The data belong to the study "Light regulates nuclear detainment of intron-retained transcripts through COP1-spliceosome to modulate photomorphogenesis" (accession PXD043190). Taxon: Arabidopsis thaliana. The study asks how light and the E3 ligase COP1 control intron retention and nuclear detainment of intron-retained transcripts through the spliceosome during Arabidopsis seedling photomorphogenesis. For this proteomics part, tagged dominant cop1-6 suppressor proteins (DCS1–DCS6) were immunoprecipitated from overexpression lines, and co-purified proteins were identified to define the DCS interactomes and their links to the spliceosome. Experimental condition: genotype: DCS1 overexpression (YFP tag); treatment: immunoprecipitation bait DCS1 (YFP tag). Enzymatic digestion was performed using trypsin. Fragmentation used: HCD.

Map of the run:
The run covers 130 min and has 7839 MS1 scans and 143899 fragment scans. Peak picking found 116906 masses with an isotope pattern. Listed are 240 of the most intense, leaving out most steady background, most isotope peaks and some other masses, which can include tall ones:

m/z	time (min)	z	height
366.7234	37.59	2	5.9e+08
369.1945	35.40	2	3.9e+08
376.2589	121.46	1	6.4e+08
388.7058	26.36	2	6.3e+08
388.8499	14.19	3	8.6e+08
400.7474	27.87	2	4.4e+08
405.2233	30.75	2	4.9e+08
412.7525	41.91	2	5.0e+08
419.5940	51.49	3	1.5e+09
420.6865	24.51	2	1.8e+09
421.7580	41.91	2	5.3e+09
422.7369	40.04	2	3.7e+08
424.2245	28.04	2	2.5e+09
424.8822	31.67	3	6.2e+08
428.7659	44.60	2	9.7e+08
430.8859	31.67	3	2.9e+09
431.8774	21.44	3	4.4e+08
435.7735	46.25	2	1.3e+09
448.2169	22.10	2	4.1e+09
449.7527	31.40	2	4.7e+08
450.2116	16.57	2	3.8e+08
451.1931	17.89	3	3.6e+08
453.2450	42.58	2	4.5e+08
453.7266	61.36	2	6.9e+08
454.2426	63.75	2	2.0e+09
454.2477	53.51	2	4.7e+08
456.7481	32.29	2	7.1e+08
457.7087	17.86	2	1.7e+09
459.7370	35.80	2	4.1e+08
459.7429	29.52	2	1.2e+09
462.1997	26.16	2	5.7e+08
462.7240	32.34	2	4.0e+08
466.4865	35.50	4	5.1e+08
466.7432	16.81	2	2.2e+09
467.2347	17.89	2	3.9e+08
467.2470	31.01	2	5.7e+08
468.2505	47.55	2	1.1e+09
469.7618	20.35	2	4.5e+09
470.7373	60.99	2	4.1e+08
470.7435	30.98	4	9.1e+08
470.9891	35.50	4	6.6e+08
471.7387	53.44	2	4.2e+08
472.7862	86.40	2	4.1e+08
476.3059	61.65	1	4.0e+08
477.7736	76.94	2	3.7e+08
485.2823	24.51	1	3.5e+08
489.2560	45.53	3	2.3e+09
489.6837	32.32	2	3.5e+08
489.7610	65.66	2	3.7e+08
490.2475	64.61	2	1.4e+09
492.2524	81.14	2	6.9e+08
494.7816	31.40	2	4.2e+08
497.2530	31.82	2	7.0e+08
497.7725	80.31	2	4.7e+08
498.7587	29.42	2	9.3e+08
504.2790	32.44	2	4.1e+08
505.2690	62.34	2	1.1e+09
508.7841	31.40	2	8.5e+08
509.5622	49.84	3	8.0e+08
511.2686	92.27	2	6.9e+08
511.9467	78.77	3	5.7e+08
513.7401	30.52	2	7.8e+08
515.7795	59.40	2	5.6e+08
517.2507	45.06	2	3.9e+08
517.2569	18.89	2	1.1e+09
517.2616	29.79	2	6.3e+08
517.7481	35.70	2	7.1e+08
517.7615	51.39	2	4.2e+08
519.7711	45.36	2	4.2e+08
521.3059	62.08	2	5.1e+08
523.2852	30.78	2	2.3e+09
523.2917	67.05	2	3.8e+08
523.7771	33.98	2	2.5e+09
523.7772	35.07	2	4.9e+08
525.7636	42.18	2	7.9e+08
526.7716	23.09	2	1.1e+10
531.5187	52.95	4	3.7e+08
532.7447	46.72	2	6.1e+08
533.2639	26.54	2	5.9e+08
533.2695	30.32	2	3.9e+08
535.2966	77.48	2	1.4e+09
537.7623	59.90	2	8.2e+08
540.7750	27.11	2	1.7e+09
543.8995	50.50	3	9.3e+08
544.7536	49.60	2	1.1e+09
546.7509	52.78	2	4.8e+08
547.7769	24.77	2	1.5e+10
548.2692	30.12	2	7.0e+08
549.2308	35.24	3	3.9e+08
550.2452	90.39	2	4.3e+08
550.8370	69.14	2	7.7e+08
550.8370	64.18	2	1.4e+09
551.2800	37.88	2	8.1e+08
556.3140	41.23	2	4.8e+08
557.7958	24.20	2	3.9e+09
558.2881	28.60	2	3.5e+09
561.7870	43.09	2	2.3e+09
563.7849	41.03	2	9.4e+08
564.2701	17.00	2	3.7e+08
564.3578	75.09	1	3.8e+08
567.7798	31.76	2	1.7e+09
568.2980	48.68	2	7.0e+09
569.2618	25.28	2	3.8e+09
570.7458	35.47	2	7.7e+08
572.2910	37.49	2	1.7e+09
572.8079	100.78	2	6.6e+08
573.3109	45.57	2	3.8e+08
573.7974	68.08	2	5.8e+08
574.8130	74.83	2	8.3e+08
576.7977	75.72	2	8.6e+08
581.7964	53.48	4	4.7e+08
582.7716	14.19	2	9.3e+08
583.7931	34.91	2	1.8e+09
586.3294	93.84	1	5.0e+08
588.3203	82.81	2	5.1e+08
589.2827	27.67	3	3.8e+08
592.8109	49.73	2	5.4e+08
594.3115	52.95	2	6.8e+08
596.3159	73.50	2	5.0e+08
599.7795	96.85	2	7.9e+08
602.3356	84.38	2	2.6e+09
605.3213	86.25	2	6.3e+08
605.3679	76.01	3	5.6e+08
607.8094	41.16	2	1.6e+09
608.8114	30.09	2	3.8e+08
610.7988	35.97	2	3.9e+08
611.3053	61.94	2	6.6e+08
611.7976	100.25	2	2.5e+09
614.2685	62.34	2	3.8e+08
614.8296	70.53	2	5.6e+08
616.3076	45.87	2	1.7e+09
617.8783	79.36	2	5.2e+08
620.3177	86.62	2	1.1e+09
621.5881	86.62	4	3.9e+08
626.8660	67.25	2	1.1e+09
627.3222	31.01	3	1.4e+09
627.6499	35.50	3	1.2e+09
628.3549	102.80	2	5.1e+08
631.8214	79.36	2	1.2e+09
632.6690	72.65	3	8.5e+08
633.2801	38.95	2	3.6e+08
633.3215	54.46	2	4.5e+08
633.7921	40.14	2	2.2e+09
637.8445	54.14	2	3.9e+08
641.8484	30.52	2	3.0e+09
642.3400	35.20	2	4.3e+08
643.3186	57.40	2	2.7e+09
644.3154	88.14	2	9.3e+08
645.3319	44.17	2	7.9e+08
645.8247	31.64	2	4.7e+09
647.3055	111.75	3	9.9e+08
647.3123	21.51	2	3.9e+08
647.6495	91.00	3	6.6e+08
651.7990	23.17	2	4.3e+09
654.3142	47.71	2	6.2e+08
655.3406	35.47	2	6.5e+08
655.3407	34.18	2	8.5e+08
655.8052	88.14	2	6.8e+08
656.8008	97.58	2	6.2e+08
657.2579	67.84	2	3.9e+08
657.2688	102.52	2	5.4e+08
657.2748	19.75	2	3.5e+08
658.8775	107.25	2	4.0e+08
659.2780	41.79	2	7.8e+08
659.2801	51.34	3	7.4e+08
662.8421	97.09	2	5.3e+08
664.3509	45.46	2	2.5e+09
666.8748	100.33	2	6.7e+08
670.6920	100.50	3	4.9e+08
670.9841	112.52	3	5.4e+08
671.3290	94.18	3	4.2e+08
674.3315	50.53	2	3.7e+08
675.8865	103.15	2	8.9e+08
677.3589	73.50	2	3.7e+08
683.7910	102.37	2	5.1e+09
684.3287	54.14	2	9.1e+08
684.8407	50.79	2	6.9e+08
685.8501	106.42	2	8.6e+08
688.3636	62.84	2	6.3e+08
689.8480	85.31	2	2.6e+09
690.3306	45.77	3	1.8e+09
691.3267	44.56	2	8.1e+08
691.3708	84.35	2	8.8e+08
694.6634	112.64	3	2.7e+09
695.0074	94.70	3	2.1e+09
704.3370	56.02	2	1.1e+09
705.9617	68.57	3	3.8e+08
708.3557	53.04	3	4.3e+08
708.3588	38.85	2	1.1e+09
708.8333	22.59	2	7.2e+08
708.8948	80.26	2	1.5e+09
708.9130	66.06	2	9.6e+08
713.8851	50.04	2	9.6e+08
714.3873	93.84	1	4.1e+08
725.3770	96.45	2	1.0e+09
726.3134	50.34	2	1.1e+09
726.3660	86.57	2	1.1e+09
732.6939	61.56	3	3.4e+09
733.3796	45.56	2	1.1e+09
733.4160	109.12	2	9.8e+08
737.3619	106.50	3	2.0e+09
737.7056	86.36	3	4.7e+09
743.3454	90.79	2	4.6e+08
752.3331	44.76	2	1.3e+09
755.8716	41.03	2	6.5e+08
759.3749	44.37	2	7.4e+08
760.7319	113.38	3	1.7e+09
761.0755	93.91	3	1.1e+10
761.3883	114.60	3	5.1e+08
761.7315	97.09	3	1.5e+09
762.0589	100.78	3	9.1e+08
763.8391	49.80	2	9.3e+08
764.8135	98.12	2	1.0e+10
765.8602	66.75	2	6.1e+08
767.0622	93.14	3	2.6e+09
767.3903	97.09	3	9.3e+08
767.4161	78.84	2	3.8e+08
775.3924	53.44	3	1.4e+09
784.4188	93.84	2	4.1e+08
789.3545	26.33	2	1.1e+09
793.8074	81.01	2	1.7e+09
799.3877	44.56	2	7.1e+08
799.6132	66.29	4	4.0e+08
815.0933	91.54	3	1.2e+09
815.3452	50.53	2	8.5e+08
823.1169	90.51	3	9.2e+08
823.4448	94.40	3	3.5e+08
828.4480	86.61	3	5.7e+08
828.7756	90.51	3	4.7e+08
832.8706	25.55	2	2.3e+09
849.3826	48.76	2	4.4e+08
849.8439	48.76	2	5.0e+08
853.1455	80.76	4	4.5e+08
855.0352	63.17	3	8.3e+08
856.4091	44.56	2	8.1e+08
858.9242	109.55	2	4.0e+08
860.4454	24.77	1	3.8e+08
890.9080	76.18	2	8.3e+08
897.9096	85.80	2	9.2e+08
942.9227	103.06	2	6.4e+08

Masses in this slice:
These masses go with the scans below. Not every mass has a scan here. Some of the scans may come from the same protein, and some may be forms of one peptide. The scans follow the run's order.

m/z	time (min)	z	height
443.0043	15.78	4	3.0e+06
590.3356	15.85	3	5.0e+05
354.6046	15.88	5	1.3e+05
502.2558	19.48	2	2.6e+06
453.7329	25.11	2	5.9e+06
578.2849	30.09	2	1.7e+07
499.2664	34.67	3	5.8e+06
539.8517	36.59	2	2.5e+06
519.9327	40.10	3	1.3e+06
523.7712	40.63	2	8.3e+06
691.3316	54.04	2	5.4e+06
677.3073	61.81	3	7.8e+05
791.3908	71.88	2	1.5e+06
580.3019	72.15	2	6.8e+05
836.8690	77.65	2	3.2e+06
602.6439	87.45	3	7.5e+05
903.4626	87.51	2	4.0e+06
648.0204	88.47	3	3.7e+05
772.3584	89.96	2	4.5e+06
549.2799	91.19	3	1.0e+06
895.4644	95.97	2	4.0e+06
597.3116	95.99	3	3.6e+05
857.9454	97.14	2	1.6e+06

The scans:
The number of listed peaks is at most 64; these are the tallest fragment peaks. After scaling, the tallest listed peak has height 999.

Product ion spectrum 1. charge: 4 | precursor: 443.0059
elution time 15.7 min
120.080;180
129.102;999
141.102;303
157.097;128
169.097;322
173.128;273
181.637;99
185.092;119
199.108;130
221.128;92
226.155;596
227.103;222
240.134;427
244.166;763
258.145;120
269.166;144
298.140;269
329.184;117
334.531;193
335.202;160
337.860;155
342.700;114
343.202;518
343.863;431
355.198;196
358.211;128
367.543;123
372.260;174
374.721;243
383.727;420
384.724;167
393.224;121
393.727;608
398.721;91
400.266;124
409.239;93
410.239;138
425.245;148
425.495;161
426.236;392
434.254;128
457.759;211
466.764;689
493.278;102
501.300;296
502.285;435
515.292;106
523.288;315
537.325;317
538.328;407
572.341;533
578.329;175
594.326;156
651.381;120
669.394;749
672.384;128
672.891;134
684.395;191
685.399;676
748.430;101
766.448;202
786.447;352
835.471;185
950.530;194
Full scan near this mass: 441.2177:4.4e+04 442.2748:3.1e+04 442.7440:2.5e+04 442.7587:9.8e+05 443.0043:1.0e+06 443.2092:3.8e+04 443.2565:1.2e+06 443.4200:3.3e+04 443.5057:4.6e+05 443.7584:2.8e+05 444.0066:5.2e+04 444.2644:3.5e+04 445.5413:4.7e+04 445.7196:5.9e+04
Interpretation: APEKPAPKPSPPAEKPK
Confidence: high
Alternatives: none found
Protein: Dihydrolipoyllysine-residue succinyltransferase component of 2-oxoglutarate dehydrogenase complex 1, mitochondrial (At5g55070, Q9FLQ4)
Peak assignments:
120.080;180 ?
129.102;999 y(1)-H2O
141.102;303 a(2)
157.097;128 int. PS-CO
169.097;322 b(2)
173.128;273 ?
181.637;99 ?
185.092;119 int. PS
199.108;130 int. PE-CO
221.128;92 ?
226.155;596 y(2)-H2O
227.103;222 int. PE
240.134;427 int. EK-H2O
244.166;763 y(2)
258.145;120 int. EK
269.166;144 ?
298.140;269 b(3)
329.184;117 int. AEK
334.531;193 ?
335.202;160 y(6) 2+
337.860;155 ?
342.700;114 ?
343.202;518 ?
343.863;431 ?
355.198;196 int. PEK
358.211;128 ?
367.543;123 b(11) 3+
372.260;174 y(3)
374.721;243 y(7)-H2O 2+
383.727;420 y(7) 2+
384.724;167 ?
393.224;121 ?
393.727;608 ?
398.721;91 ?
400.266;124 ?
409.239;93 ?
410.239;138 b(8) 2+
425.245;148 y(16) 4+
425.495;161 y(16) 4+ iso1
426.236;392 b(4)
434.254;128 ?
457.759;211 ?
466.764;689 y(9)-H2O 2+
493.278;102 b(10)-H2O 2+
501.300;296 y(4)
502.285;435 b(10) 2+
515.292;106 ?
523.288;315 b(5)
537.325;317 ?
538.328;407 ?
572.341;533 y(5)
578.329;175 int. PAPKPS
594.326;156 b(6)
651.381;120 y(6)-H2O
669.394;749 y(6)
672.384;128 y(13) 2+
672.891;134 y(13) 2+ iso1
684.395;191 ?
685.399;676 ?
748.430;101 y(7)-H2O
766.448;202 y(7)
786.447;352 ?
835.471;185 y(8)-H2O
950.530;194 y(9)

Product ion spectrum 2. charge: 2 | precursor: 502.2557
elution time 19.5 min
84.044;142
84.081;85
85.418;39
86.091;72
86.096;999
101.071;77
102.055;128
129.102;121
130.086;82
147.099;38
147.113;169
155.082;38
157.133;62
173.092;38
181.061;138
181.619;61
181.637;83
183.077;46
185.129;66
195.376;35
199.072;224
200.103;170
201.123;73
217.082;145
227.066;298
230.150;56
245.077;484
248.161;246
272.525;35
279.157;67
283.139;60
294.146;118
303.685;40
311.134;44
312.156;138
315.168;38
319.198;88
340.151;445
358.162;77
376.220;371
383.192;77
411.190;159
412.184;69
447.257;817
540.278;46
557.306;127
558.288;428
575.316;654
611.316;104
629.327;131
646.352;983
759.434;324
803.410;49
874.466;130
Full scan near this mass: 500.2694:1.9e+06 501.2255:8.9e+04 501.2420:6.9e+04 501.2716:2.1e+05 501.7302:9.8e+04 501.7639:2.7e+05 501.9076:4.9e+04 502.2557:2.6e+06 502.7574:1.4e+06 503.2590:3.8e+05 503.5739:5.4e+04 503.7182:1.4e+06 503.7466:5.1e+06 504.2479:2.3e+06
Interpretation: EDLAQAGATK
Confidence: very high
Alternatives: none found
Protein: H/ACA ribonucleoprotein complex subunit 2-like protein (At5g08180, Q9LEY9)
Peak assignments:
84.044;142 imm(E-H2O)
84.081;85 imm(K-NH3)
85.418;39 ?
86.091;72 ?
86.096;999 imm(L/I)
101.071;77 imm(Q)
102.055;128 a(1)
129.102;121 y(1)-H2O
130.086;82 y(1)-NH3
147.099;38 ?
147.113;169 y(1)
155.082;38 int. AT-H2O
157.133;62 int. LA-CO
173.092;38 int. AT
181.061;138 ?
181.619;61 ?
181.637;83 ?
183.077;46 ?
185.129;66 int. LA
195.376;35 ?
199.072;224 ?
200.103;170 int. AQ
201.123;73 ?
217.082;145 a(2)
227.066;298 b(2)-H2O
230.150;56 y(2)-H2O
245.077;484 b(2)
248.161;246 y(2)
272.525;35 ?
279.157;67 y(6)-H2O 2+
283.139;60 ?
294.146;118 ?
303.685;40 ?
311.134;44 ?
312.156;138 ?
315.168;38 y(7)-NH3 2+
319.198;88 y(3)
340.151;445 b(3)-H2O
358.162;77 b(3)
376.220;371 y(4)
383.192;77 ?
411.190;159 b(4)-H2O
412.184;69 ?
447.257;817 y(5)
540.278;46 ?
557.306;127 y(6)-H2O
558.288;428 y(6)-NH3
575.316;654 y(6)
611.316;104 ?
629.327;131 y(7)-NH3
646.352;983 y(7)
759.434;324 y(8)
803.410;49 ?
874.466;130 y(9)

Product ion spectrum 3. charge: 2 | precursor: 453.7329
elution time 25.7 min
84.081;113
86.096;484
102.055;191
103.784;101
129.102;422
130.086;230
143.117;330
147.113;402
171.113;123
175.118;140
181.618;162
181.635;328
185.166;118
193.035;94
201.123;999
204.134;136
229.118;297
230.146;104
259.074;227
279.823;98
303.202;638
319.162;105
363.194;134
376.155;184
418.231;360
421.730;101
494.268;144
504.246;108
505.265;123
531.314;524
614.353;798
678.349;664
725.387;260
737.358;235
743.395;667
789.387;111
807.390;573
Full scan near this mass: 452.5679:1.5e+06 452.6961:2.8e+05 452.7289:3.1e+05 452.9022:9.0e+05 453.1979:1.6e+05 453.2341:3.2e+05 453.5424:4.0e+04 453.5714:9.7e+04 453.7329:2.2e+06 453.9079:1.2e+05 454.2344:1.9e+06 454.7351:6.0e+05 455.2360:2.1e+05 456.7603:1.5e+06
Interpretation: VEM(+15.99)LDGVK
Confidence: very high
Alternatives: none found
Protein: Large ribosomal subunit protein uL6x (RPL9D, Q9SZX9)
Peak assignments:
84.081;113 imm(K-NH3)
86.096;484 imm(L/I)
102.055;191 imm(E)
103.784;101 ?
129.102;422 y(1)-H2O
130.086;230 y(1)-NH3
143.117;330 ?
147.113;402 y(1)
171.113;123 ?
175.118;140 ?
181.618;162 ?
181.635;328 ?
185.166;118 ?
193.035;94 ?
201.123;999 a(2)
204.134;136 ?
229.118;297 b(2)
230.146;104 ?
259.074;227 ?
279.823;98 ?
303.202;638 y(3)
319.162;105 ?
363.194;134 ?
376.155;184 b(3)
418.231;360 y(4)
421.730;101 ?
494.268;144 ?
504.246;108 ?
505.265;123 ?
531.314;524 y(5)
614.353;798 y(6)-CH4SO
678.349;664 y(6)
725.387;260 ?
737.358;235 ?
743.395;667 y(7)-CH4SO
789.387;111 y(7)-H2O
807.390;573 y(7)

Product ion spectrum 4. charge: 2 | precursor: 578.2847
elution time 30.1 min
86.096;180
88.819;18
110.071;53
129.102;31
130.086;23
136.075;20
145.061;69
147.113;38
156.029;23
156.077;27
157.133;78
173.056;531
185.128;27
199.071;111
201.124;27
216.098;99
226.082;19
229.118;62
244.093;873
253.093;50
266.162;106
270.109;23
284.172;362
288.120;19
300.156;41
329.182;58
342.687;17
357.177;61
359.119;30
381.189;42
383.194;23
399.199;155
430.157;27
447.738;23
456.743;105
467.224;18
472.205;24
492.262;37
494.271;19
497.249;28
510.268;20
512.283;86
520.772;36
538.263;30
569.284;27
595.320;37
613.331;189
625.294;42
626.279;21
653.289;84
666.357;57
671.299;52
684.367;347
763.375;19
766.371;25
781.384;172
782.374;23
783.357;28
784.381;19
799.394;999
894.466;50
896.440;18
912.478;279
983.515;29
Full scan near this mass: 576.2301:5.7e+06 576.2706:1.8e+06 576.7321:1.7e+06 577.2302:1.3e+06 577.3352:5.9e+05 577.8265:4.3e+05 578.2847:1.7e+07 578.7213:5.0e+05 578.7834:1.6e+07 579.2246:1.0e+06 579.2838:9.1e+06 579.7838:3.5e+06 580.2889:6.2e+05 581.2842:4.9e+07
Interpretation: DGAIDATIDHK
Confidence: very high
Alternatives: none found
Protein: 26S proteasome non-ATPase regulatory subunit 3 homolog A (RPN3A, Q9LNU4) (or a close relative)
Peak assignments:
86.096;180 imm(L/I)
88.819;18 ?
110.071;53 imm(H)
129.102;31 y(1)-H2O
130.086;23 y(1)-NH3
136.075;20 ?
145.061;69 a(2)
147.113;38 y(1)
156.029;23 ?
156.077;27 ?
157.133;78 int. AI-CO
173.056;531 b(2)
185.128;27 int. AI
199.071;111 ?
201.124;27 int. ID-CO
216.098;99 a(3)
226.082;19 b(3)-H2O
229.118;62 int. ID
244.093;873 b(3)
253.093;50 int. DH
266.162;106 y(2)-H2O
270.109;23 int. DAT-H2O
284.172;362 y(2)
288.120;19 int. DAT
300.156;41 int. AID
329.182;58 a(4)
342.687;17 y(6) 2+
357.177;61 b(4)
359.119;30 ?
381.189;42 y(3)-H2O
383.194;23 ?
399.199;155 y(3)
430.157;27 ?
447.738;23 y(8)-H2O 2+
456.743;105 y(8) 2+
467.224;18 int. TIDH
472.205;24 b(5)
492.262;37 y(9) 2+
494.271;19 y(4)-H2O
497.249;28 ?
510.268;20 ?
512.283;86 y(4)
520.772;36 y(10) 2+
538.263;30 ?
569.284;27 prec-H2O 2+
595.320;37 y(5)-H2O
613.331;189 y(5)
625.294;42 ?
626.279;21 b(7)-H2O
653.289;84 ?
666.357;57 y(6)-H2O
671.299;52 ?
684.367;347 y(6)
763.375;19 ?
766.371;25 ?
781.384;172 y(7)-H2O
782.374;23 y(7)-NH3
783.357;28 ?
784.381;19 ?
799.394;999 y(7)
894.466;50 y(8)-H2O
896.440;18 ?
912.478;279 y(8)
983.515;29 y(9)

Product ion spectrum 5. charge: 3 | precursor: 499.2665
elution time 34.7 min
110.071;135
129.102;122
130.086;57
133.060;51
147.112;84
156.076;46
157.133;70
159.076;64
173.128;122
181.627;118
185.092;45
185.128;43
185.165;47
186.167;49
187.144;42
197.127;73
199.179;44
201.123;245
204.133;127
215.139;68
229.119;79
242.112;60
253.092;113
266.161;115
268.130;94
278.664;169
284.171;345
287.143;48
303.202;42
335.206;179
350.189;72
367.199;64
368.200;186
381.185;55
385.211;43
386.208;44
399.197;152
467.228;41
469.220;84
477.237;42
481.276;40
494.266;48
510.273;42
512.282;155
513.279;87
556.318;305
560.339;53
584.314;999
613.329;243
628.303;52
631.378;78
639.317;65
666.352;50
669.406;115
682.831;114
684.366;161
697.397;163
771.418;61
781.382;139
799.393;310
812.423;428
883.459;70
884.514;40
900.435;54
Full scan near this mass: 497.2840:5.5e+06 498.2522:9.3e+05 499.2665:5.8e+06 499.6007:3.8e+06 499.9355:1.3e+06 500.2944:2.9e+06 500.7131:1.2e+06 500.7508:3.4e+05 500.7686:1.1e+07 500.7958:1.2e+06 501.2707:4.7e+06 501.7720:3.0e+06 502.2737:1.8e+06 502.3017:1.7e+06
Relative to scan 4, the neutral mass is about 340.22 Da heavier. Shared peaks include scan 4's y(1), y(2), y(3), y(4), y(5), y(6) and y(7). Shifted by that mass: scan 4's b(2) to 513.279 (b(5) here), b(3) to 584.314 (b(6) here), b(4) to 697.397 (b(7) here), b(5) to 812.423 (b(8) here).
Interpretation: AIRDGAIDATIDHK
Confidence: very high
Alternatives: none found
Protein: 26S proteasome non-ATPase regulatory subunit 3 homolog A (RPN3A, Q9LNU4) (or a close relative)
Peak assignments:
110.071;135 imm(H)
129.102;122 y(1)-H2O
130.086;57 y(1)-NH3
133.060;51 ?
147.112;84 y(1)
156.076;46 ?
157.133;70 a(2)
159.076;64 ?
173.128;122 ?
181.627;118 ?
185.092;45 ?
185.128;43 b(2)
185.165;47 ?
186.167;49 ?
187.144;42 int. TI-CO
197.127;73 int. TI-H2O
199.179;44 ?
201.123;245 int. ID-CO
204.133;127 ?
215.139;68 int. TI
229.119;79 int. ID
242.112;60 ?
253.092;113 int. DH
266.161;115 y(2)-H2O
268.130;94 ?
278.664;169 ?
284.171;345 y(2)
287.143;48 ?
303.202;42 ?
335.206;179 ?
350.189;72 ?
367.199;64 ?
368.200;186 ?
381.185;55 y(3)-H2O
385.211;43 ?
386.208;44 ?
399.197;152 y(3)
467.228;41 ?
469.220;84 ?
477.237;42 ?
481.276;40 ?
494.266;48 y(4)-H2O
510.273;42 ?
512.282;155 y(4)
513.279;87 b(5)
556.318;305 a(6)
560.339;53 ?
584.314;999 b(6)
613.329;243 y(5)
628.303;52 ?
631.378;78 ?
639.317;65 ?
666.352;50 y(6)-H2O
669.406;115 a(7)
682.831;114 ?
684.366;161 y(6)
697.397;163 b(7)
771.418;61 ?
781.382;139 y(7)-H2O
799.393;310 y(7)
812.423;428 b(8)
883.459;70 b(9)
884.514;40 ?
900.435;54 ?

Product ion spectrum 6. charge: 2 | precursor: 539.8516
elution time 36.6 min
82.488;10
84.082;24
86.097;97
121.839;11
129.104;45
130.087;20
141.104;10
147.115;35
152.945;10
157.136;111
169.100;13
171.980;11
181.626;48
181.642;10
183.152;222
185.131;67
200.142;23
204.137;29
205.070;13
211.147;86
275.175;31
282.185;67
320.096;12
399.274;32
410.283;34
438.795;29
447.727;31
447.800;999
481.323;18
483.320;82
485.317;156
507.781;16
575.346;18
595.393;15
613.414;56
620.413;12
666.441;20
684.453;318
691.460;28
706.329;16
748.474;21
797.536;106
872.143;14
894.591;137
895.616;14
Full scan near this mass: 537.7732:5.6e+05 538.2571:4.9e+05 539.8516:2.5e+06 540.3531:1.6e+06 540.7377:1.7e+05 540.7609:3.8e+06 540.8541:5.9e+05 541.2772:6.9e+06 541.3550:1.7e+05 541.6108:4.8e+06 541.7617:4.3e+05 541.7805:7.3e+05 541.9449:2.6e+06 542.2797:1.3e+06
Interpretation: LAPIAKPLAGK
Confidence: very high
Alternatives: none found
Protein: H/ACA ribonucleoprotein complex subunit 2-like protein (At5g08180, Q9LEY9)
Peak assignments:
82.488;10 ?
84.082;24 imm(K-NH3)
86.097;97 imm(L/I)
121.839;11 ?
129.104;45 y(1)-H2O
130.087;20 y(1)-NH3
141.104;10 int. AP-CO
147.115;35 y(1)
152.945;10 ?
157.136;111 a(2)
169.100;13 int. AP
171.980;11 ?
181.626;48 ?
181.642;10 ?
183.152;222 int. PI-CO
185.131;67 b(2)
200.142;23 int. AK
204.137;29 y(2)
205.070;13 ?
211.147;86 int. PI
275.175;31 y(3)
282.185;67 b(3)
320.096;12 ?
399.274;32 y(8) 2+
410.283;34 int. PIAK
438.795;29 ?
447.727;31 ?
447.800;999 y(9) 2+
481.323;18 ?
483.320;82 y(10) 2+
485.317;156 y(5)
507.781;16 ?
575.346;18 ?
595.393;15 ?
613.414;56 y(6)
620.413;12 ?
666.441;20 ?
684.453;318 y(7)
691.460;28 b(7)
706.329;16 ?
748.474;21 ?
797.536;106 y(8)
872.143;14 ?
894.591;137 y(9)
895.616;14 ?

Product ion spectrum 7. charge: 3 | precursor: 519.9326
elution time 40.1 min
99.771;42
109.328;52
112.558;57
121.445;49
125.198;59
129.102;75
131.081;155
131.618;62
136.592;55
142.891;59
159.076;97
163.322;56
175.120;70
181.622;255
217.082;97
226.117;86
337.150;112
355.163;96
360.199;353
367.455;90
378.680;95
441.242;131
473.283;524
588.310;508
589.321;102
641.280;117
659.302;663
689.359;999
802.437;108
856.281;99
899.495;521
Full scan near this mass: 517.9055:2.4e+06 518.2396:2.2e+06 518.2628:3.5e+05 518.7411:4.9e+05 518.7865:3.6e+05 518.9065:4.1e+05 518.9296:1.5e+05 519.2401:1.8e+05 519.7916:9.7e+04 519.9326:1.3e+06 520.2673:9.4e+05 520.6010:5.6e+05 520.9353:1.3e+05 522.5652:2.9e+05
Interpretation: ASEDKQPLTDLANR
Confidence: very high
Alternatives: none found
Protein: Photosynthetic NDH subunit of lumenal location 3, chloroplastic (PNSL3, Q9SGH4)
Peak assignments:
99.771;42 ?
109.328;52 ?
112.558;57 ?
121.445;49 ?
125.198;59 ?
129.102;75 ?
131.081;155 a(2)
131.618;62 ?
136.592;55 ?
142.891;59 ?
159.076;97 b(2)
163.322;56 ?
175.120;70 y(1)
181.622;255 ?
217.082;97 int. SE
226.117;86 int. QP
337.150;112 ?
355.163;96 ?
360.199;353 y(3)
367.455;90 ?
378.680;95 b(7) 2+
441.242;131 y(8)-H2O 2+
473.283;524 y(4)
588.310;508 y(5)
589.321;102 ?
641.280;117 ?
659.302;663 b(6)
689.359;999 y(6)
802.437;108 y(7)
856.281;99 ?
899.495;521 y(8)

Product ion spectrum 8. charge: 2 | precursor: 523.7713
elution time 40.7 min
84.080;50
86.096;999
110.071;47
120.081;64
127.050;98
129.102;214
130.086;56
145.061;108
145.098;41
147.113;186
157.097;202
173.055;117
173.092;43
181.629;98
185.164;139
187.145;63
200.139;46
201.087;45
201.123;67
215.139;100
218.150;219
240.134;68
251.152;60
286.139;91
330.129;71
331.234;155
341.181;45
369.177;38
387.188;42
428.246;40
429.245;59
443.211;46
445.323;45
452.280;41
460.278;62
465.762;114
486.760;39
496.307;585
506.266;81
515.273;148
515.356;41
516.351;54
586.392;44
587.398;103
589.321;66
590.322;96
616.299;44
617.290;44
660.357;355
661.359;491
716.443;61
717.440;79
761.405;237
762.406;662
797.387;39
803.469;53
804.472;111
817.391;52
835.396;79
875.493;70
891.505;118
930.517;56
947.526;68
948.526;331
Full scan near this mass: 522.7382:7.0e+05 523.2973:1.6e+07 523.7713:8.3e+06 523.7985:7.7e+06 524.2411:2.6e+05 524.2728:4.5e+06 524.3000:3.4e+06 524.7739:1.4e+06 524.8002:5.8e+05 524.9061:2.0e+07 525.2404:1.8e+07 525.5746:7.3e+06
Interpretation: GDLTAEELAK
Confidence: very high
Alternatives: none found
Protein: H/ACA ribonucleoprotein complex subunit 2-like protein (At5g08180, Q9LEY9)
Peak assignments:
84.080;50 imm(K-NH3)
86.096;999 imm(L/I)
110.071;47 ?
120.081;64 ?
127.050;98 ?
129.102;214 y(1)-H2O
130.086;56 y(1)-NH3
145.061;108 a(2)
145.098;41 ?
147.113;186 y(1)
157.097;202 ?
173.055;117 b(2)
173.092;43 ?
181.629;98 ?
185.164;139 ?
187.145;63 ?
200.139;46 y(2)-H2O
201.087;45 ?
201.123;67 y(2)-NH3
215.139;100 ?
218.150;219 y(2)
240.134;68 ?
251.152;60 ?
286.139;91 b(3)
330.129;71 int. AEE
331.234;155 y(3)
341.181;45 ?
369.177;38 b(4)-H2O
387.188;42 b(4)
428.246;40 ?
429.245;59 ?
443.211;46 int. AEEL
445.323;45 ?
452.280;41 ?
460.278;62 y(4)
465.762;114 ?
486.760;39 ?
496.307;585 ?
506.266;81 ?
515.273;148 ?
515.356;41 ?
516.351;54 ?
586.392;44 ?
587.398;103 ?
589.321;66 y(5)
590.322;96 ?
616.299;44 ?
617.290;44 ?
660.357;355 y(6)
661.359;491 ?
716.443;61 ?
717.440;79 ?
761.405;237 y(7)
762.406;662 ?
797.387;39 ?
803.469;53 ?
804.472;111 ?
817.391;52 ?
835.396;79 ?
875.493;70 ?
891.505;118 ?
930.517;56 ?
947.526;68 ?
948.526;331 ?

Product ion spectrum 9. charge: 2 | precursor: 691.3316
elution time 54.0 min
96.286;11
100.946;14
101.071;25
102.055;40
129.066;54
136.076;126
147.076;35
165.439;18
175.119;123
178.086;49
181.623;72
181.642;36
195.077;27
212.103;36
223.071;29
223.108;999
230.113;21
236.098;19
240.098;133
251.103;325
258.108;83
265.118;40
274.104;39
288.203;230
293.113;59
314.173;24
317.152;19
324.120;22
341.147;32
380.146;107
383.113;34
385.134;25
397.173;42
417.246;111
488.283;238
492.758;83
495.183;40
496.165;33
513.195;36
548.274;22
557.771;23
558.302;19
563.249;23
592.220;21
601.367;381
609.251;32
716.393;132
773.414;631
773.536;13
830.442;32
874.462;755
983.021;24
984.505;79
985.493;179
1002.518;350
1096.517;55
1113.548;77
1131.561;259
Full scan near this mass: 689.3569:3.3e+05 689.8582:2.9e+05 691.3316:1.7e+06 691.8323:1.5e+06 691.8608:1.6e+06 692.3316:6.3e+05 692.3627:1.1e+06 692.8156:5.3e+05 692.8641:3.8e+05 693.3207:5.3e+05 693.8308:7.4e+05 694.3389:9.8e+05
Interpretation: SYEQTGDLAEIR
Confidence: very high
Alternatives: none found
Protein: 26S proteasome non-ATPase regulatory subunit 3 homolog A (RPN3A, Q9LNU4)
Peak assignments:
96.286;11 ?
100.946;14 ?
101.071;25 imm(Q)
102.055;40 imm(E)
129.066;54 ?
136.076;126 imm(Y)
147.076;35 ?
165.439;18 ?
175.119;123 y(1)
178.086;49 ?
181.623;72 ?
181.642;36 ?
195.077;27 ?
212.103;36 int. QT-H2O
223.071;29 ?
223.108;999 a(2)
230.113;21 int. QT
236.098;19 ?
240.098;133 int. EQ-H2O
251.103;325 b(2)
258.108;83 int. EQ
265.118;40 int. YE-CO
274.104;39 int. TGD
288.203;230 y(2)
293.113;59 int. YE
314.173;24 int. LAE
317.152;19 ?
324.120;22 ?
341.147;32 ?
380.146;107 b(3)
383.113;34 ?
385.134;25 ?
397.173;42 ?
417.246;111 y(3)
488.283;238 y(4)
492.758;83 y(9)-H2O 2+
495.183;40 ?
496.165;33 ?
513.195;36 ?
548.274;22 ?
557.771;23 y(10)-NH3 2+
558.302;19 ?
563.249;23 ?
592.220;21 b(5)-NH3
601.367;381 y(5)
609.251;32 b(5)
716.393;132 y(6)
773.414;631 y(7)
773.536;13 ?
830.442;32 ?
874.462;755 y(8)
983.021;24 ?
984.505;79 y(9)-H2O
985.493;179 y(9)-NH3
1002.518;350 y(9)
1096.517;55 ?
1113.548;77 y(10)-H2O
1131.561;259 y(10)

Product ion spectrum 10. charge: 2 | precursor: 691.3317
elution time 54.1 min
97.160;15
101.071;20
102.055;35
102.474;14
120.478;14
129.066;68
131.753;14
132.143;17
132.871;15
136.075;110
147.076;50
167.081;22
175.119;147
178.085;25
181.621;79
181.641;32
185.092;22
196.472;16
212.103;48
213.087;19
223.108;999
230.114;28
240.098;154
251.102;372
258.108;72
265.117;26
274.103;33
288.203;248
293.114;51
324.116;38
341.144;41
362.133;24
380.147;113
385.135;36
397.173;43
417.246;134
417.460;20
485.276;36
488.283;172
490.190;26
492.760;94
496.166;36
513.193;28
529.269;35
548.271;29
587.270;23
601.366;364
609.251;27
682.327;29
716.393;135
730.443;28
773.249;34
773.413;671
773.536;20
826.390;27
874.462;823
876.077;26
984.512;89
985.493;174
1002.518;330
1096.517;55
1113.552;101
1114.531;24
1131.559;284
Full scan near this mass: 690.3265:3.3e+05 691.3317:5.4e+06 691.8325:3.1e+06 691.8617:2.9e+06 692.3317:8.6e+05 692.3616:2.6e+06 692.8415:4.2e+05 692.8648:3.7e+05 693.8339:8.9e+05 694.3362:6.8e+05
Same precursor as scan 9 and at about the same time. Recurring here: scan 9's y(3), y(4), y(5), y(6), y(7), y(8), y(9) and y(10).
Interpretation: SYEQTGDLAEIR
Confidence: very high
Alternatives: none found
Protein: 26S proteasome non-ATPase regulatory subunit 3 homolog A (RPN3A, Q9LNU4)
Peak assignments:
97.160;15 ?
101.071;20 imm(Q)
102.055;35 imm(E)
102.474;14 ?
120.478;14 ?
129.066;68 ?
131.753;14 ?
132.143;17 ?
132.871;15 ?
136.075;110 imm(Y)
147.076;50 ?
167.081;22 ?
175.119;147 y(1)
178.085;25 ?
181.621;79 ?
181.641;32 ?
185.092;22 ?
196.472;16 ?
212.103;48 int. QT-H2O
213.087;19 ?
223.108;999 a(2)
230.114;28 int. QT
240.098;154 int. EQ-H2O
251.102;372 b(2)
258.108;72 int. EQ
265.117;26 int. YE-CO
274.103;33 int. TGD
288.203;248 y(2)
293.114;51 int. YE
324.116;38 ?
341.144;41 ?
362.133;24 b(3)-H2O
380.147;113 b(3)
385.135;36 ?
397.173;43 ?
417.246;134 y(3)
417.460;20 ?
485.276;36 ?
488.283;172 y(4)
490.190;26 b(4)-H2O
492.760;94 y(9)-H2O 2+
496.166;36 ?
513.193;28 ?
529.269;35 ?
548.271;29 ?
587.270;23 ?
601.366;364 y(5)
609.251;27 b(5)
682.327;29 prec-H2O 2+
716.393;135 y(6)
730.443;28 ?
773.249;34 ?
773.413;671 y(7)
773.536;20 ?
826.390;27 ?
874.462;823 y(8)
876.077;26 ?
984.512;89 y(9)-H2O
985.493;174 y(9)-NH3
1002.518;330 y(9)
1096.517;55 ?
1113.552;101 y(10)-H2O
1114.531;24 y(10)-NH3
1131.559;284 y(10)

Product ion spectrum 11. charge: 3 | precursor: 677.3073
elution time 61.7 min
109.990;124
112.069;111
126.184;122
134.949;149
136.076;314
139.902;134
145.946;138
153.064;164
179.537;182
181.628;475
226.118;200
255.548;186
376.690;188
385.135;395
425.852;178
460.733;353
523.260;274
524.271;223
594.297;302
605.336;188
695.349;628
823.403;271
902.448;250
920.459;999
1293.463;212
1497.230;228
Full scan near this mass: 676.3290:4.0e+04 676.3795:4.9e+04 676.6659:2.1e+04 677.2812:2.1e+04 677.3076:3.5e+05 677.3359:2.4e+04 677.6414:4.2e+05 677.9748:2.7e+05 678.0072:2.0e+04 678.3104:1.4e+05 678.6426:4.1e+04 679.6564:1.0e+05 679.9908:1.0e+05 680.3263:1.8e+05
Interpretation: ETGDIYSTNEPQTAFNSR
Confidence: high
Alternatives: none found
Protein: 26S proteasome non-ATPase regulatory subunit 3 homolog A (RPN3A, Q9LNU4) (or a close relative)
Peak assignments:
109.990;124 ?
112.069;111 ?
126.184;122 ?
134.949;149 ?
136.076;314 imm(Y)
139.902;134 ?
145.946;138 ?
153.064;164 ?
179.537;182 ?
181.628;475 ?
226.118;200 int. PQ
255.548;186 ?
376.690;188 ?
385.135;395 b(4)-H2O
425.852;178 ?
460.733;353 y(8) 2+
523.260;274 y(4)
524.271;223 ?
594.297;302 y(5)
605.336;188 ?
695.349;628 y(6)
823.403;271 y(7)
902.448;250 y(8)-H2O
920.459;999 y(8)
1293.463;212 ?
1497.230;228 ?

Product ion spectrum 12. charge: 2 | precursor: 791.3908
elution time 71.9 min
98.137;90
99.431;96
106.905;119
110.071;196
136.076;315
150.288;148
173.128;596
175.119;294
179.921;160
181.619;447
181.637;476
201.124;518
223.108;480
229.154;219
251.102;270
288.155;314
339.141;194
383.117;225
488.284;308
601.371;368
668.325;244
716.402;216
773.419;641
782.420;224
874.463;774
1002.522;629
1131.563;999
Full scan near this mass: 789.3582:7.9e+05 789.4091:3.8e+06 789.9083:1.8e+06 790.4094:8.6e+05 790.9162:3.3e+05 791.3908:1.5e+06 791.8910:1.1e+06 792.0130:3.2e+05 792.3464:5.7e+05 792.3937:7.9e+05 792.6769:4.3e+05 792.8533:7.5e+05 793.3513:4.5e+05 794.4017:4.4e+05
Against scan 10, this peptide measures about 200.12 Da heavier. Recurring here: scan 10's y(1), y(4), y(5), y(6), y(7), y(8), y(9) and y(10).
Interpretation: SLSYEQTGDLAEIR
Confidence: very high
Alternatives: none found
Protein: 26S proteasome non-ATPase regulatory subunit 3 homolog A (RPN3A, Q9LNU4)
Peak assignments:
98.137;90 ?
99.431;96 ?
106.905;119 ?
110.071;196 ?
136.076;315 imm(Y)
150.288;148 ?
173.128;596 a(2)
175.119;294 y(1)
179.921;160 ?
181.619;447 ?
181.637;476 ?
201.124;518 b(2)
223.108;480 int. SY-CO
229.154;219 ?
251.102;270 int. SY
288.155;314 b(3)
339.141;194 ?
383.117;225 ?
488.284;308 y(4)
601.371;368 y(5)
668.325;244 ?
716.402;216 y(6)
773.419;641 y(7)
782.420;224 ?
874.463;774 y(8)
1002.522;629 y(9)
1131.563;999 y(10)

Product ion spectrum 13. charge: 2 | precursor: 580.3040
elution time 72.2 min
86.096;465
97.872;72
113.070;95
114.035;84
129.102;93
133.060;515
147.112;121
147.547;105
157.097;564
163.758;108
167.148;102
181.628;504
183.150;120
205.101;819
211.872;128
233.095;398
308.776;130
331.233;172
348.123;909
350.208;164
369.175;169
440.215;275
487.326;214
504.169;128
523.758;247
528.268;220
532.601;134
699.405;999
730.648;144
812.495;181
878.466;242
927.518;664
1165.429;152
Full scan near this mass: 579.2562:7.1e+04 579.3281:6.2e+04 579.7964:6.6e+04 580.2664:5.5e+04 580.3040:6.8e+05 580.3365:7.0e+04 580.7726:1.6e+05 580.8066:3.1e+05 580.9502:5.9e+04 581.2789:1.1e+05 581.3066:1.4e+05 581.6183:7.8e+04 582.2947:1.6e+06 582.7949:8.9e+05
Interpretation: TMDIPDGVAIK
Confidence: very high
Alternatives: none found
Protein: Large ribosomal subunit protein uL6x (RPL9D, Q9SZX9)
Peak assignments:
86.096;465 imm(L/I)
97.872;72 ?
113.070;95 ?
114.035;84 ?
129.102;93 y(1)-H2O
133.060;515 ?
147.112;121 y(1)
147.547;105 ?
157.097;564 int. GV
163.758;108 ?
167.148;102 ?
181.628;504 ?
183.150;120 ?
205.101;819 a(2)
211.872;128 ?
233.095;398 b(2)
308.776;130 ?
331.233;172 y(3)
348.123;909 b(3)
350.208;164 y(7) 2+
369.175;169 int. PDGV
440.215;275 int. PDGVA
487.326;214 y(5)
504.169;128 ?
523.758;247 ?
528.268;220 ?
532.601;134 ?
699.405;999 y(7)
730.648;144 ?
812.495;181 y(8)
878.466;242 ?
927.518;664 y(9)
1165.429;152 ?

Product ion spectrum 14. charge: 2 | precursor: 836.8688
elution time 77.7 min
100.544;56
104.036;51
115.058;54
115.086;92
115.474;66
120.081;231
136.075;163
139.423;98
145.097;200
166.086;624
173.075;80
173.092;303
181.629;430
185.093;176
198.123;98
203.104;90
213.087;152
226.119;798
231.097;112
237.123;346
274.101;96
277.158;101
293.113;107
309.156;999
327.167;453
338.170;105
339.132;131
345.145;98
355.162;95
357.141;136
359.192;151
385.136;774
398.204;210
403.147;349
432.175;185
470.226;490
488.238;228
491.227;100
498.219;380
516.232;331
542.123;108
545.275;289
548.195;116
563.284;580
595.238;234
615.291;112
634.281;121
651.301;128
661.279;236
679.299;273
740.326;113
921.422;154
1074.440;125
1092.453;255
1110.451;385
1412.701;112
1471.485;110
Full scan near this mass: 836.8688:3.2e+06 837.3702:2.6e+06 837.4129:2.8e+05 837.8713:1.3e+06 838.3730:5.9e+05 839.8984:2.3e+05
Compared with scan 11, the neutral mass is about 357.18 Da lighter. Shifted by that mass: that scan's y(4) to 166.086 (y(1) here), y(5) to 237.123 (y(2) here), y(6) to 338.170 (y(3) here), y(8) to 563.284 (y(5) here).
Interpretation: ETGDIYSTNEPQTAF
Confidence: very high
Alternatives: none found
Protein: 26S proteasome non-ATPase regulatory subunit 3 homolog A (RPN3A, Q9LNU4) (or a close relative)
Peak assignments:
100.544;56 ?
104.036;51 ?
115.058;54 ?
115.086;92 ?
115.474;66 ?
120.081;231 imm(F)
136.075;163 imm(Y)
139.423;98 ?
145.097;200 int. TA-CO
166.086;624 y(1)
173.075;80 ?
173.092;303 int. TA
181.629;430 ?
185.093;176 ?
198.123;98 int. PQ-CO
203.104;90 a(2)
213.087;152 b(2)-H2O
226.119;798 int. PQ
231.097;112 b(2)
237.123;346 y(2)
274.101;96 int. TGD
277.158;101 ?
293.113;107 ?
309.156;999 int. PQT-H2O
327.167;453 int. PQT
338.170;105 y(3)
339.132;131 ?
345.145;98 ?
355.162;95 int. EPQ
357.141;136 ?
359.192;151 ?
385.136;774 b(4)-H2O
398.204;210 int. PQTA
403.147;349 b(4)
432.175;185 int. STNE
470.226;490 ?
488.238;228 a(5)
491.227;100 ?
498.219;380 b(5)-H2O
516.232;331 b(5)
542.123;108 ?
545.275;289 y(5)-H2O
548.195;116 ?
563.284;580 y(5)
595.238;234 ?
615.291;112 ?
634.281;121 ?
651.301;128 a(6)
661.279;236 b(6)-H2O
679.299;273 b(6)
740.326;113 ?
921.422;154 ?
1074.440;125 ?
1092.453;255 b(10)-H2O
1110.451;385 b(10)
1412.701;112 ?
1471.485;110 ?

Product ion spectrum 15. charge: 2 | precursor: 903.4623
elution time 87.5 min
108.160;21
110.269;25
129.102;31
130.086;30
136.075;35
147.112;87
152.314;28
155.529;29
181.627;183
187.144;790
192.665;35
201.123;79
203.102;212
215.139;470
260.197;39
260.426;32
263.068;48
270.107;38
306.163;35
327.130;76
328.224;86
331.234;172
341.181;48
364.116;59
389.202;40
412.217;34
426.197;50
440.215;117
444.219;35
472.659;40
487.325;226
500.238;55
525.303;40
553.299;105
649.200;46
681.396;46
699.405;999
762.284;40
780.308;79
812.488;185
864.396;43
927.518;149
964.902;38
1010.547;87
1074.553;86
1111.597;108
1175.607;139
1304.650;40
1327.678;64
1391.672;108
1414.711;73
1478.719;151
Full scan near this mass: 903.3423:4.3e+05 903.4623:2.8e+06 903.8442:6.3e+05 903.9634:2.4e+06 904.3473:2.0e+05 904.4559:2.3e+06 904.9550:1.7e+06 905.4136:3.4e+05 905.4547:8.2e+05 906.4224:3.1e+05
Against scan 13, the neutral mass is about 646.32 Da heavier. The peaks in common include scan 13's y(1), y(3), y(5), y(7), y(8) and y(9).
Interpretation: TILSSETM(+15.99)DIPDGVAIK
Confidence: very high
Alternatives: none found
Protein: Large ribosomal subunit protein uL6x (RPL9D, Q9SZX9)
Peak assignments:
108.160;21 ?
110.269;25 ?
129.102;31 y(1)-H2O
130.086;30 y(1)-NH3
136.075;35 ?
147.112;87 y(1)
152.314;28 ?
155.529;29 ?
181.627;183 ?
187.144;790 a(2)
192.665;35 ?
201.123;79 int. LS
203.102;212 ?
215.139;470 b(2)
260.197;39 y(2)
260.426;32 ?
263.068;48 int. M(+15.99)D
270.107;38 int. PDG
306.163;35 ?
327.130;76 ?
328.224;86 b(3)
331.234;172 y(3)
341.181;48 ?
364.116;59 int. TM(+15.99)D
389.202;40 ?
412.217;34 ?
426.197;50 ?
440.215;117 int. PDGVA
444.219;35 ?
472.659;40 ?
487.325;226 y(5)
500.238;55 ?
525.303;40 ?
553.299;105 int. PDGVAI
649.200;46 ?
681.396;46 y(7)-H2O
699.405;999 y(7)
762.284;40 ?
780.308;79 ?
812.488;185 y(8)
864.396;43 ?
927.518;149 y(9)
964.902;38 ?
1010.547;87 y(10)-CH4SO
1074.553;86 y(10)
1111.597;108 y(11)-CH4SO
1175.607;139 y(11)
1304.650;40 y(12)
1327.678;64 y(13)-CH4SO
1391.672;108 y(13)
1414.711;73 y(14)-CH4SO
1478.719;151 y(14)

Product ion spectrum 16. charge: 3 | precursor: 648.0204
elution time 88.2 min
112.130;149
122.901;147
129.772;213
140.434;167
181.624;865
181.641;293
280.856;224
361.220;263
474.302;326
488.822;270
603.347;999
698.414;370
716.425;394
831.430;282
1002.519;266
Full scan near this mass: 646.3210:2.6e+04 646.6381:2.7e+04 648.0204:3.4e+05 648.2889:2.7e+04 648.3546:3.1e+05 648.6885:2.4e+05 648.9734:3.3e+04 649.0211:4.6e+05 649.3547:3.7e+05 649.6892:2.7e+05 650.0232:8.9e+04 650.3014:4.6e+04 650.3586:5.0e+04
Interpretation: VKDEIILEGNDIELVSR
Confidence: high
Alternatives: none found
Protein: Large ribosomal subunit protein uL6x (RPL9D, Q9SZX9)
Peak assignments:
112.130;149 ?
122.901;147 ?
129.772;213 ?
140.434;167 ?
181.624;865 ?
181.641;293 ?
280.856;224 ?
361.220;263 y(3)
474.302;326 y(4)
488.822;270 ?
603.347;999 y(5)
698.414;370 b(6)
716.425;394 y(6)
831.430;282 ?
1002.519;266 y(9)

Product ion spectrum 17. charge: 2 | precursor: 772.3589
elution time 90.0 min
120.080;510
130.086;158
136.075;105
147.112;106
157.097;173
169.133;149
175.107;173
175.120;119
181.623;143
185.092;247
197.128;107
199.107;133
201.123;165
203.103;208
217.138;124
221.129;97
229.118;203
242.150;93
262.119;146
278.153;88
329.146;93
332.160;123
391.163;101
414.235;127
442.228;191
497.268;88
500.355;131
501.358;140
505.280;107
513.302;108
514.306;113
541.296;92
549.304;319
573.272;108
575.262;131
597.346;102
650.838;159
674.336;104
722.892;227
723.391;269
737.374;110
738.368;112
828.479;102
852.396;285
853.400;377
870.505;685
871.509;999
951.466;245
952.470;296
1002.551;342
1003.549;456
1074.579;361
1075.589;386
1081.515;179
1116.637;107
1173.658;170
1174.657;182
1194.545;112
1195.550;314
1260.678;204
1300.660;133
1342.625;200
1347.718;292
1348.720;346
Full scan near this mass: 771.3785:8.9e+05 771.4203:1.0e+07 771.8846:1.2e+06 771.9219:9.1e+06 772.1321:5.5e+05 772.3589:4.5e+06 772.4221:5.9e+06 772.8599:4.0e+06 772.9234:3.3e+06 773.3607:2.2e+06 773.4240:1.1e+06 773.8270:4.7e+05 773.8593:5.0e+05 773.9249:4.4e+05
Interpretation: TTFNEVDMTNLMK
Confidence: very high
Alternatives: none found
Protein: Dihydrolipoyllysine-residue succinyltransferase component of 2-oxoglutarate dehydrogenase complex 1, mitochondrial (At5g55070, Q9FLQ4) (or a close relative)
Peak assignments:
120.080;510 imm(F)
130.086;158 y(1)-NH3
136.075;105 ?
147.112;106 y(1)
157.097;173 ?
169.133;149 ?
175.107;173 a(2)
175.120;119 ?
181.623;143 ?
185.092;247 b(2)-H2O
197.128;107 ?
199.107;133 ?
201.123;165 ?
203.103;208 b(2)
217.138;124 ?
221.129;97 ?
229.118;203 ?
242.150;93 ?
262.119;146 ?
278.153;88 y(2)
329.146;93 ?
332.160;123 b(3)-H2O
391.163;101 ?
414.235;127 ?
442.228;191 ?
497.268;88 ?
500.355;131 ?
501.358;140 ?
505.280;107 y(4)
513.302;108 ?
514.306;113 ?
541.296;92 ?
549.304;319 ?
573.272;108 ?
575.262;131 ?
597.346;102 ?
650.838;159 ?
674.336;104 ?
722.892;227 ?
723.391;269 ?
737.374;110 y(6)
738.368;112 ?
828.479;102 ?
852.396;285 y(7)
853.400;377 ?
870.505;685 ?
871.509;999 ?
951.466;245 y(8)
952.470;296 ?
1002.551;342 ?
1003.549;456 ?
1074.579;361 ?
1075.589;386 ?
1081.515;179 ?
1116.637;107 ?
1173.658;170 ?
1174.657;182 ?
1194.545;112 y(10)
1195.550;314 ?
1260.678;204 ?
1300.660;133 ?
1342.625;200 ?
1347.718;292 ?
1348.720;346 ?

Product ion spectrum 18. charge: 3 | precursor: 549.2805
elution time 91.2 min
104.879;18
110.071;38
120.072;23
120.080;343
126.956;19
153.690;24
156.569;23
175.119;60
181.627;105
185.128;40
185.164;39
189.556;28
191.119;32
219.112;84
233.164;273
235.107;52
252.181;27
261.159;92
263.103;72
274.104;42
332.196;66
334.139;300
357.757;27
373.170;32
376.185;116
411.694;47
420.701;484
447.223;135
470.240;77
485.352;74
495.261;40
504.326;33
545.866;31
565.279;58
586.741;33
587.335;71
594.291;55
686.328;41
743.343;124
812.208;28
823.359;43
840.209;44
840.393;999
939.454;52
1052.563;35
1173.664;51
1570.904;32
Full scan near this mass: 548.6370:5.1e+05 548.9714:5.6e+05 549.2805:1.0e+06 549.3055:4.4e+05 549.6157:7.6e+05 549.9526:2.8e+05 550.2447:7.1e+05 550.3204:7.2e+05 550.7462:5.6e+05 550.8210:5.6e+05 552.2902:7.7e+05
Interpretation: FLDFALVPGSEAHSR
Confidence: very high
Alternatives: none found
Protein: 26S proteasome non-ATPase regulatory subunit 3 homolog A (RPN3A, Q9LNU4)
Peak assignments:
104.879;18 ?
110.071;38 imm(H)
120.072;23 ?
120.080;343 imm(F)
126.956;19 ?
153.690;24 ?
156.569;23 ?
175.119;60 y(1)
181.627;105 ?
185.128;40 int. AL
185.164;39 ?
189.556;28 ?
191.119;32 int. FA-CO
219.112;84 int. FA
233.164;273 a(2)
235.107;52 int. DF-CO
252.181;27 ?
261.159;92 b(2)
263.103;72 int. DF
274.104;42 int. GSE
332.196;66 int. FAL
334.139;300 int. DFA
357.757;27 ?
373.170;32 ?
376.185;116 b(3)
411.694;47 y(8)-H2O 2+
420.701;484 y(8) 2+
447.223;135 int. LDFA
470.240;77 y(4)
485.352;74 ?
495.261;40 ?
504.326;33 ?
545.866;31 ?
565.279;58 ?
586.741;33 ?
587.335;71 ?
594.291;55 b(5)
686.328;41 ?
743.343;124 y(7)
812.208;28 ?
823.359;43 y(8)-NH3
840.209;44 ?
840.393;999 y(8)
939.454;52 y(9)
1052.563;35 ?
1173.664;51 ?
1570.904;32 ?

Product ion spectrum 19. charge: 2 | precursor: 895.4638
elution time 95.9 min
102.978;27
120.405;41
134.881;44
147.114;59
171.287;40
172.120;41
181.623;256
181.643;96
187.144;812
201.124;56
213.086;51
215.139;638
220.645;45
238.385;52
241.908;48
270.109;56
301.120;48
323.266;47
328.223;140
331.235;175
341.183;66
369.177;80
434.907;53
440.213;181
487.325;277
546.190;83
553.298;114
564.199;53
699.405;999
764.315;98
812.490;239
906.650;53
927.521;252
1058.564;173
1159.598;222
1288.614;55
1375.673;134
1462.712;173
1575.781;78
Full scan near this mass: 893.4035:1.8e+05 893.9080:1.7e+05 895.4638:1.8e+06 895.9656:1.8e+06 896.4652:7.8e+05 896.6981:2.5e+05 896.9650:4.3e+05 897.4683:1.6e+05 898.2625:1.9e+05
Compared with scan 15, this peptide measures about 16.00 Da lighter. Recurring here: scan 15's b(2), b(3), y(1), y(3), y(5), y(7), y(8) and y(9). Shifted by that mass: scan 15's y(10) to 1058.564, y(11) to 1159.598, y(13) to 1375.673, y(14) to 1462.712.
Interpretation: TILSSETMDIPDGVAIK
Confidence: very high
Alternatives: none found
Protein: Large ribosomal subunit protein uL6x (RPL9D, Q9SZX9)
Peak assignments:
102.978;27 ?
120.405;41 ?
134.881;44 ?
147.114;59 y(1)
171.287;40 ?
172.120;41 ?
181.623;256 ?
181.643;96 ?
187.144;812 a(2)
201.124;56 int. LS
213.086;51 int. PD
215.139;638 b(2)
220.645;45 ?
238.385;52 ?
241.908;48 ?
270.109;56 int. PDG
301.120;48 ?
323.266;47 ?
328.223;140 b(3)
331.235;175 y(3)
341.183;66 ?
369.177;80 int. PDGV
434.907;53 ?
440.213;181 int. PDGVA
487.325;277 y(5)
546.190;83 ?
553.298;114 int. PDGVAI
564.199;53 ?
699.405;999 y(7)
764.315;98 ?
812.490;239 y(8)
906.650;53 ?
927.521;252 y(9)
1058.564;173 y(10)
1159.598;222 y(11)
1288.614;55 ?
1375.673;134 y(13)
1462.712;173 y(14)
1575.781;78 y(15)

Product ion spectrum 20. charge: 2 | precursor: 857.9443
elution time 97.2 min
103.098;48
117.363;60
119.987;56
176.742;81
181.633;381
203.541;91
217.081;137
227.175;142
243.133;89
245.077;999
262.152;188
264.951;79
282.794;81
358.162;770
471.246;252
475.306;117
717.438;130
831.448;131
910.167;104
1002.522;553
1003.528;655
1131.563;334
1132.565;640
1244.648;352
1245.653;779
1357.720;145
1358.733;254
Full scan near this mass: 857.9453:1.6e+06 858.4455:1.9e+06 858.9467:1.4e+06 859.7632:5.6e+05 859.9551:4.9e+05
Interpretation: DEIILEGNDIELVSR
Confidence: very high
Alternatives: none found
Protein: Large ribosomal subunit protein uL6x (RPL9D, Q9SZX9)
Peak assignments:
103.098;48 ?
117.363;60 ?
119.987;56 ?
176.742;81 ?
181.633;381 ?
203.541;91 ?
217.081;137 a(2)
227.175;142 int. II
243.133;89 int. EI
245.077;999 b(2)
262.152;188 y(2)
264.951;79 ?
282.794;81 ?
358.162;770 b(3)
471.246;252 b(4)
475.306;117 ?
717.438;130 ?
831.448;131 ?
910.167;104 ?
1002.522;553 y(9)
1003.528;655 y(9) iso1
1131.563;334 y(10)
1132.565;640 ?
1244.648;352 y(11)
1245.653;779 ?
1357.720;145 y(12)
1358.733;254 ?

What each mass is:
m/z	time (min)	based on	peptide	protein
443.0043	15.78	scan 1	APEKPAPKPSPPAEKPK	At5g55070
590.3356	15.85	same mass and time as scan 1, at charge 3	APEKPAPKPSPPAEKPK	At5g55070
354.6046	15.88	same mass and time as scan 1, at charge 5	APEKPAPKPSPPAEKPK	At5g55070
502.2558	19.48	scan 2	EDLAQAGATK	At5g08180
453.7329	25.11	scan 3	VEM(+15.99)LDGVK	RPL9D
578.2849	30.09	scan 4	DGAIDATIDHK	RPN3A (or a close relative)
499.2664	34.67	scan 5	AIRDGAIDATIDHK	RPN3A (or a close relative)
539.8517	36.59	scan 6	LAPIAKPLAGK	At5g08180
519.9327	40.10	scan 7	ASEDKQPLTDLANR	PNSL3
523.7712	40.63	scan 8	GDLTAEELAK	At5g08180
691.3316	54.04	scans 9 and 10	SYEQTGDLAEIR	RPN3A
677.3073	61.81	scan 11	ETGDIYSTNEPQTAFNSR	RPN3A (or a close relative)
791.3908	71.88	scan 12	SLSYEQTGDLAEIR	RPN3A
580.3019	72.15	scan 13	TMDIPDGVAIK	RPL9D
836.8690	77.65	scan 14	ETGDIYSTNEPQTAF	RPN3A (or a close relative)
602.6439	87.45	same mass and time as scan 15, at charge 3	TILSSETM(+15.99)DIPDGVAIK	RPL9D
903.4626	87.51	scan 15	TILSSETM(+15.99)DIPDGVAIK	RPL9D
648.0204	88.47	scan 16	VKDEIILEGNDIELVSR	RPL9D
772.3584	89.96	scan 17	TTFNEVDMTNLMK	At5g55070 (or a close relative)
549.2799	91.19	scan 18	FLDFALVPGSEAHSR	RPN3A
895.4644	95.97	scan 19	TILSSETMDIPDGVAIK	RPL9D
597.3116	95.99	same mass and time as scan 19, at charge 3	TILSSETMDIPDGVAIK	RPL9D
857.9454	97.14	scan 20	DEIILEGNDIELVSR	RPL9D

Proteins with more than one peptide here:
- Scans 1 and 17: 2 peptides of Dihydrolipoyllysine-residue succinyltransferase component of 2-oxoglutarate dehydrogenase complex 1, mitochondrial (At5g55070, Q9FLQ4). These scans cover residues 183-199 and 262-274 of its 464 residues. 1 of the peptides could also come from a close relative.
- Scans 2, 6 and 8: 3 peptides of H/ACA ribonucleoprotein complex subunit 2-like protein (At5g08180, Q9LEY9). These scans cover residues 22-32, 103-112 and 127-136 of its 156 residues.
- Scans 3, 13, 15, 16, 19 and 20: 5 peptides of Large ribosomal subunit protein uL6x (RPL9D, Q9SZX9). These scans cover residues 3-19, 129-136 and 143-159 of its 194 residues.
- Scans 4, 5, 9, 10, 11, 12, 14 and 18: 7 peptides of 26S proteasome non-ATPase regulatory subunit 3 homolog A (RPN3A, Q9LNU4). These scans cover residues 69-83, 169-182, 397-410 and 418-435 of its 488 residues. 4 of the peptides could also come from a close relative.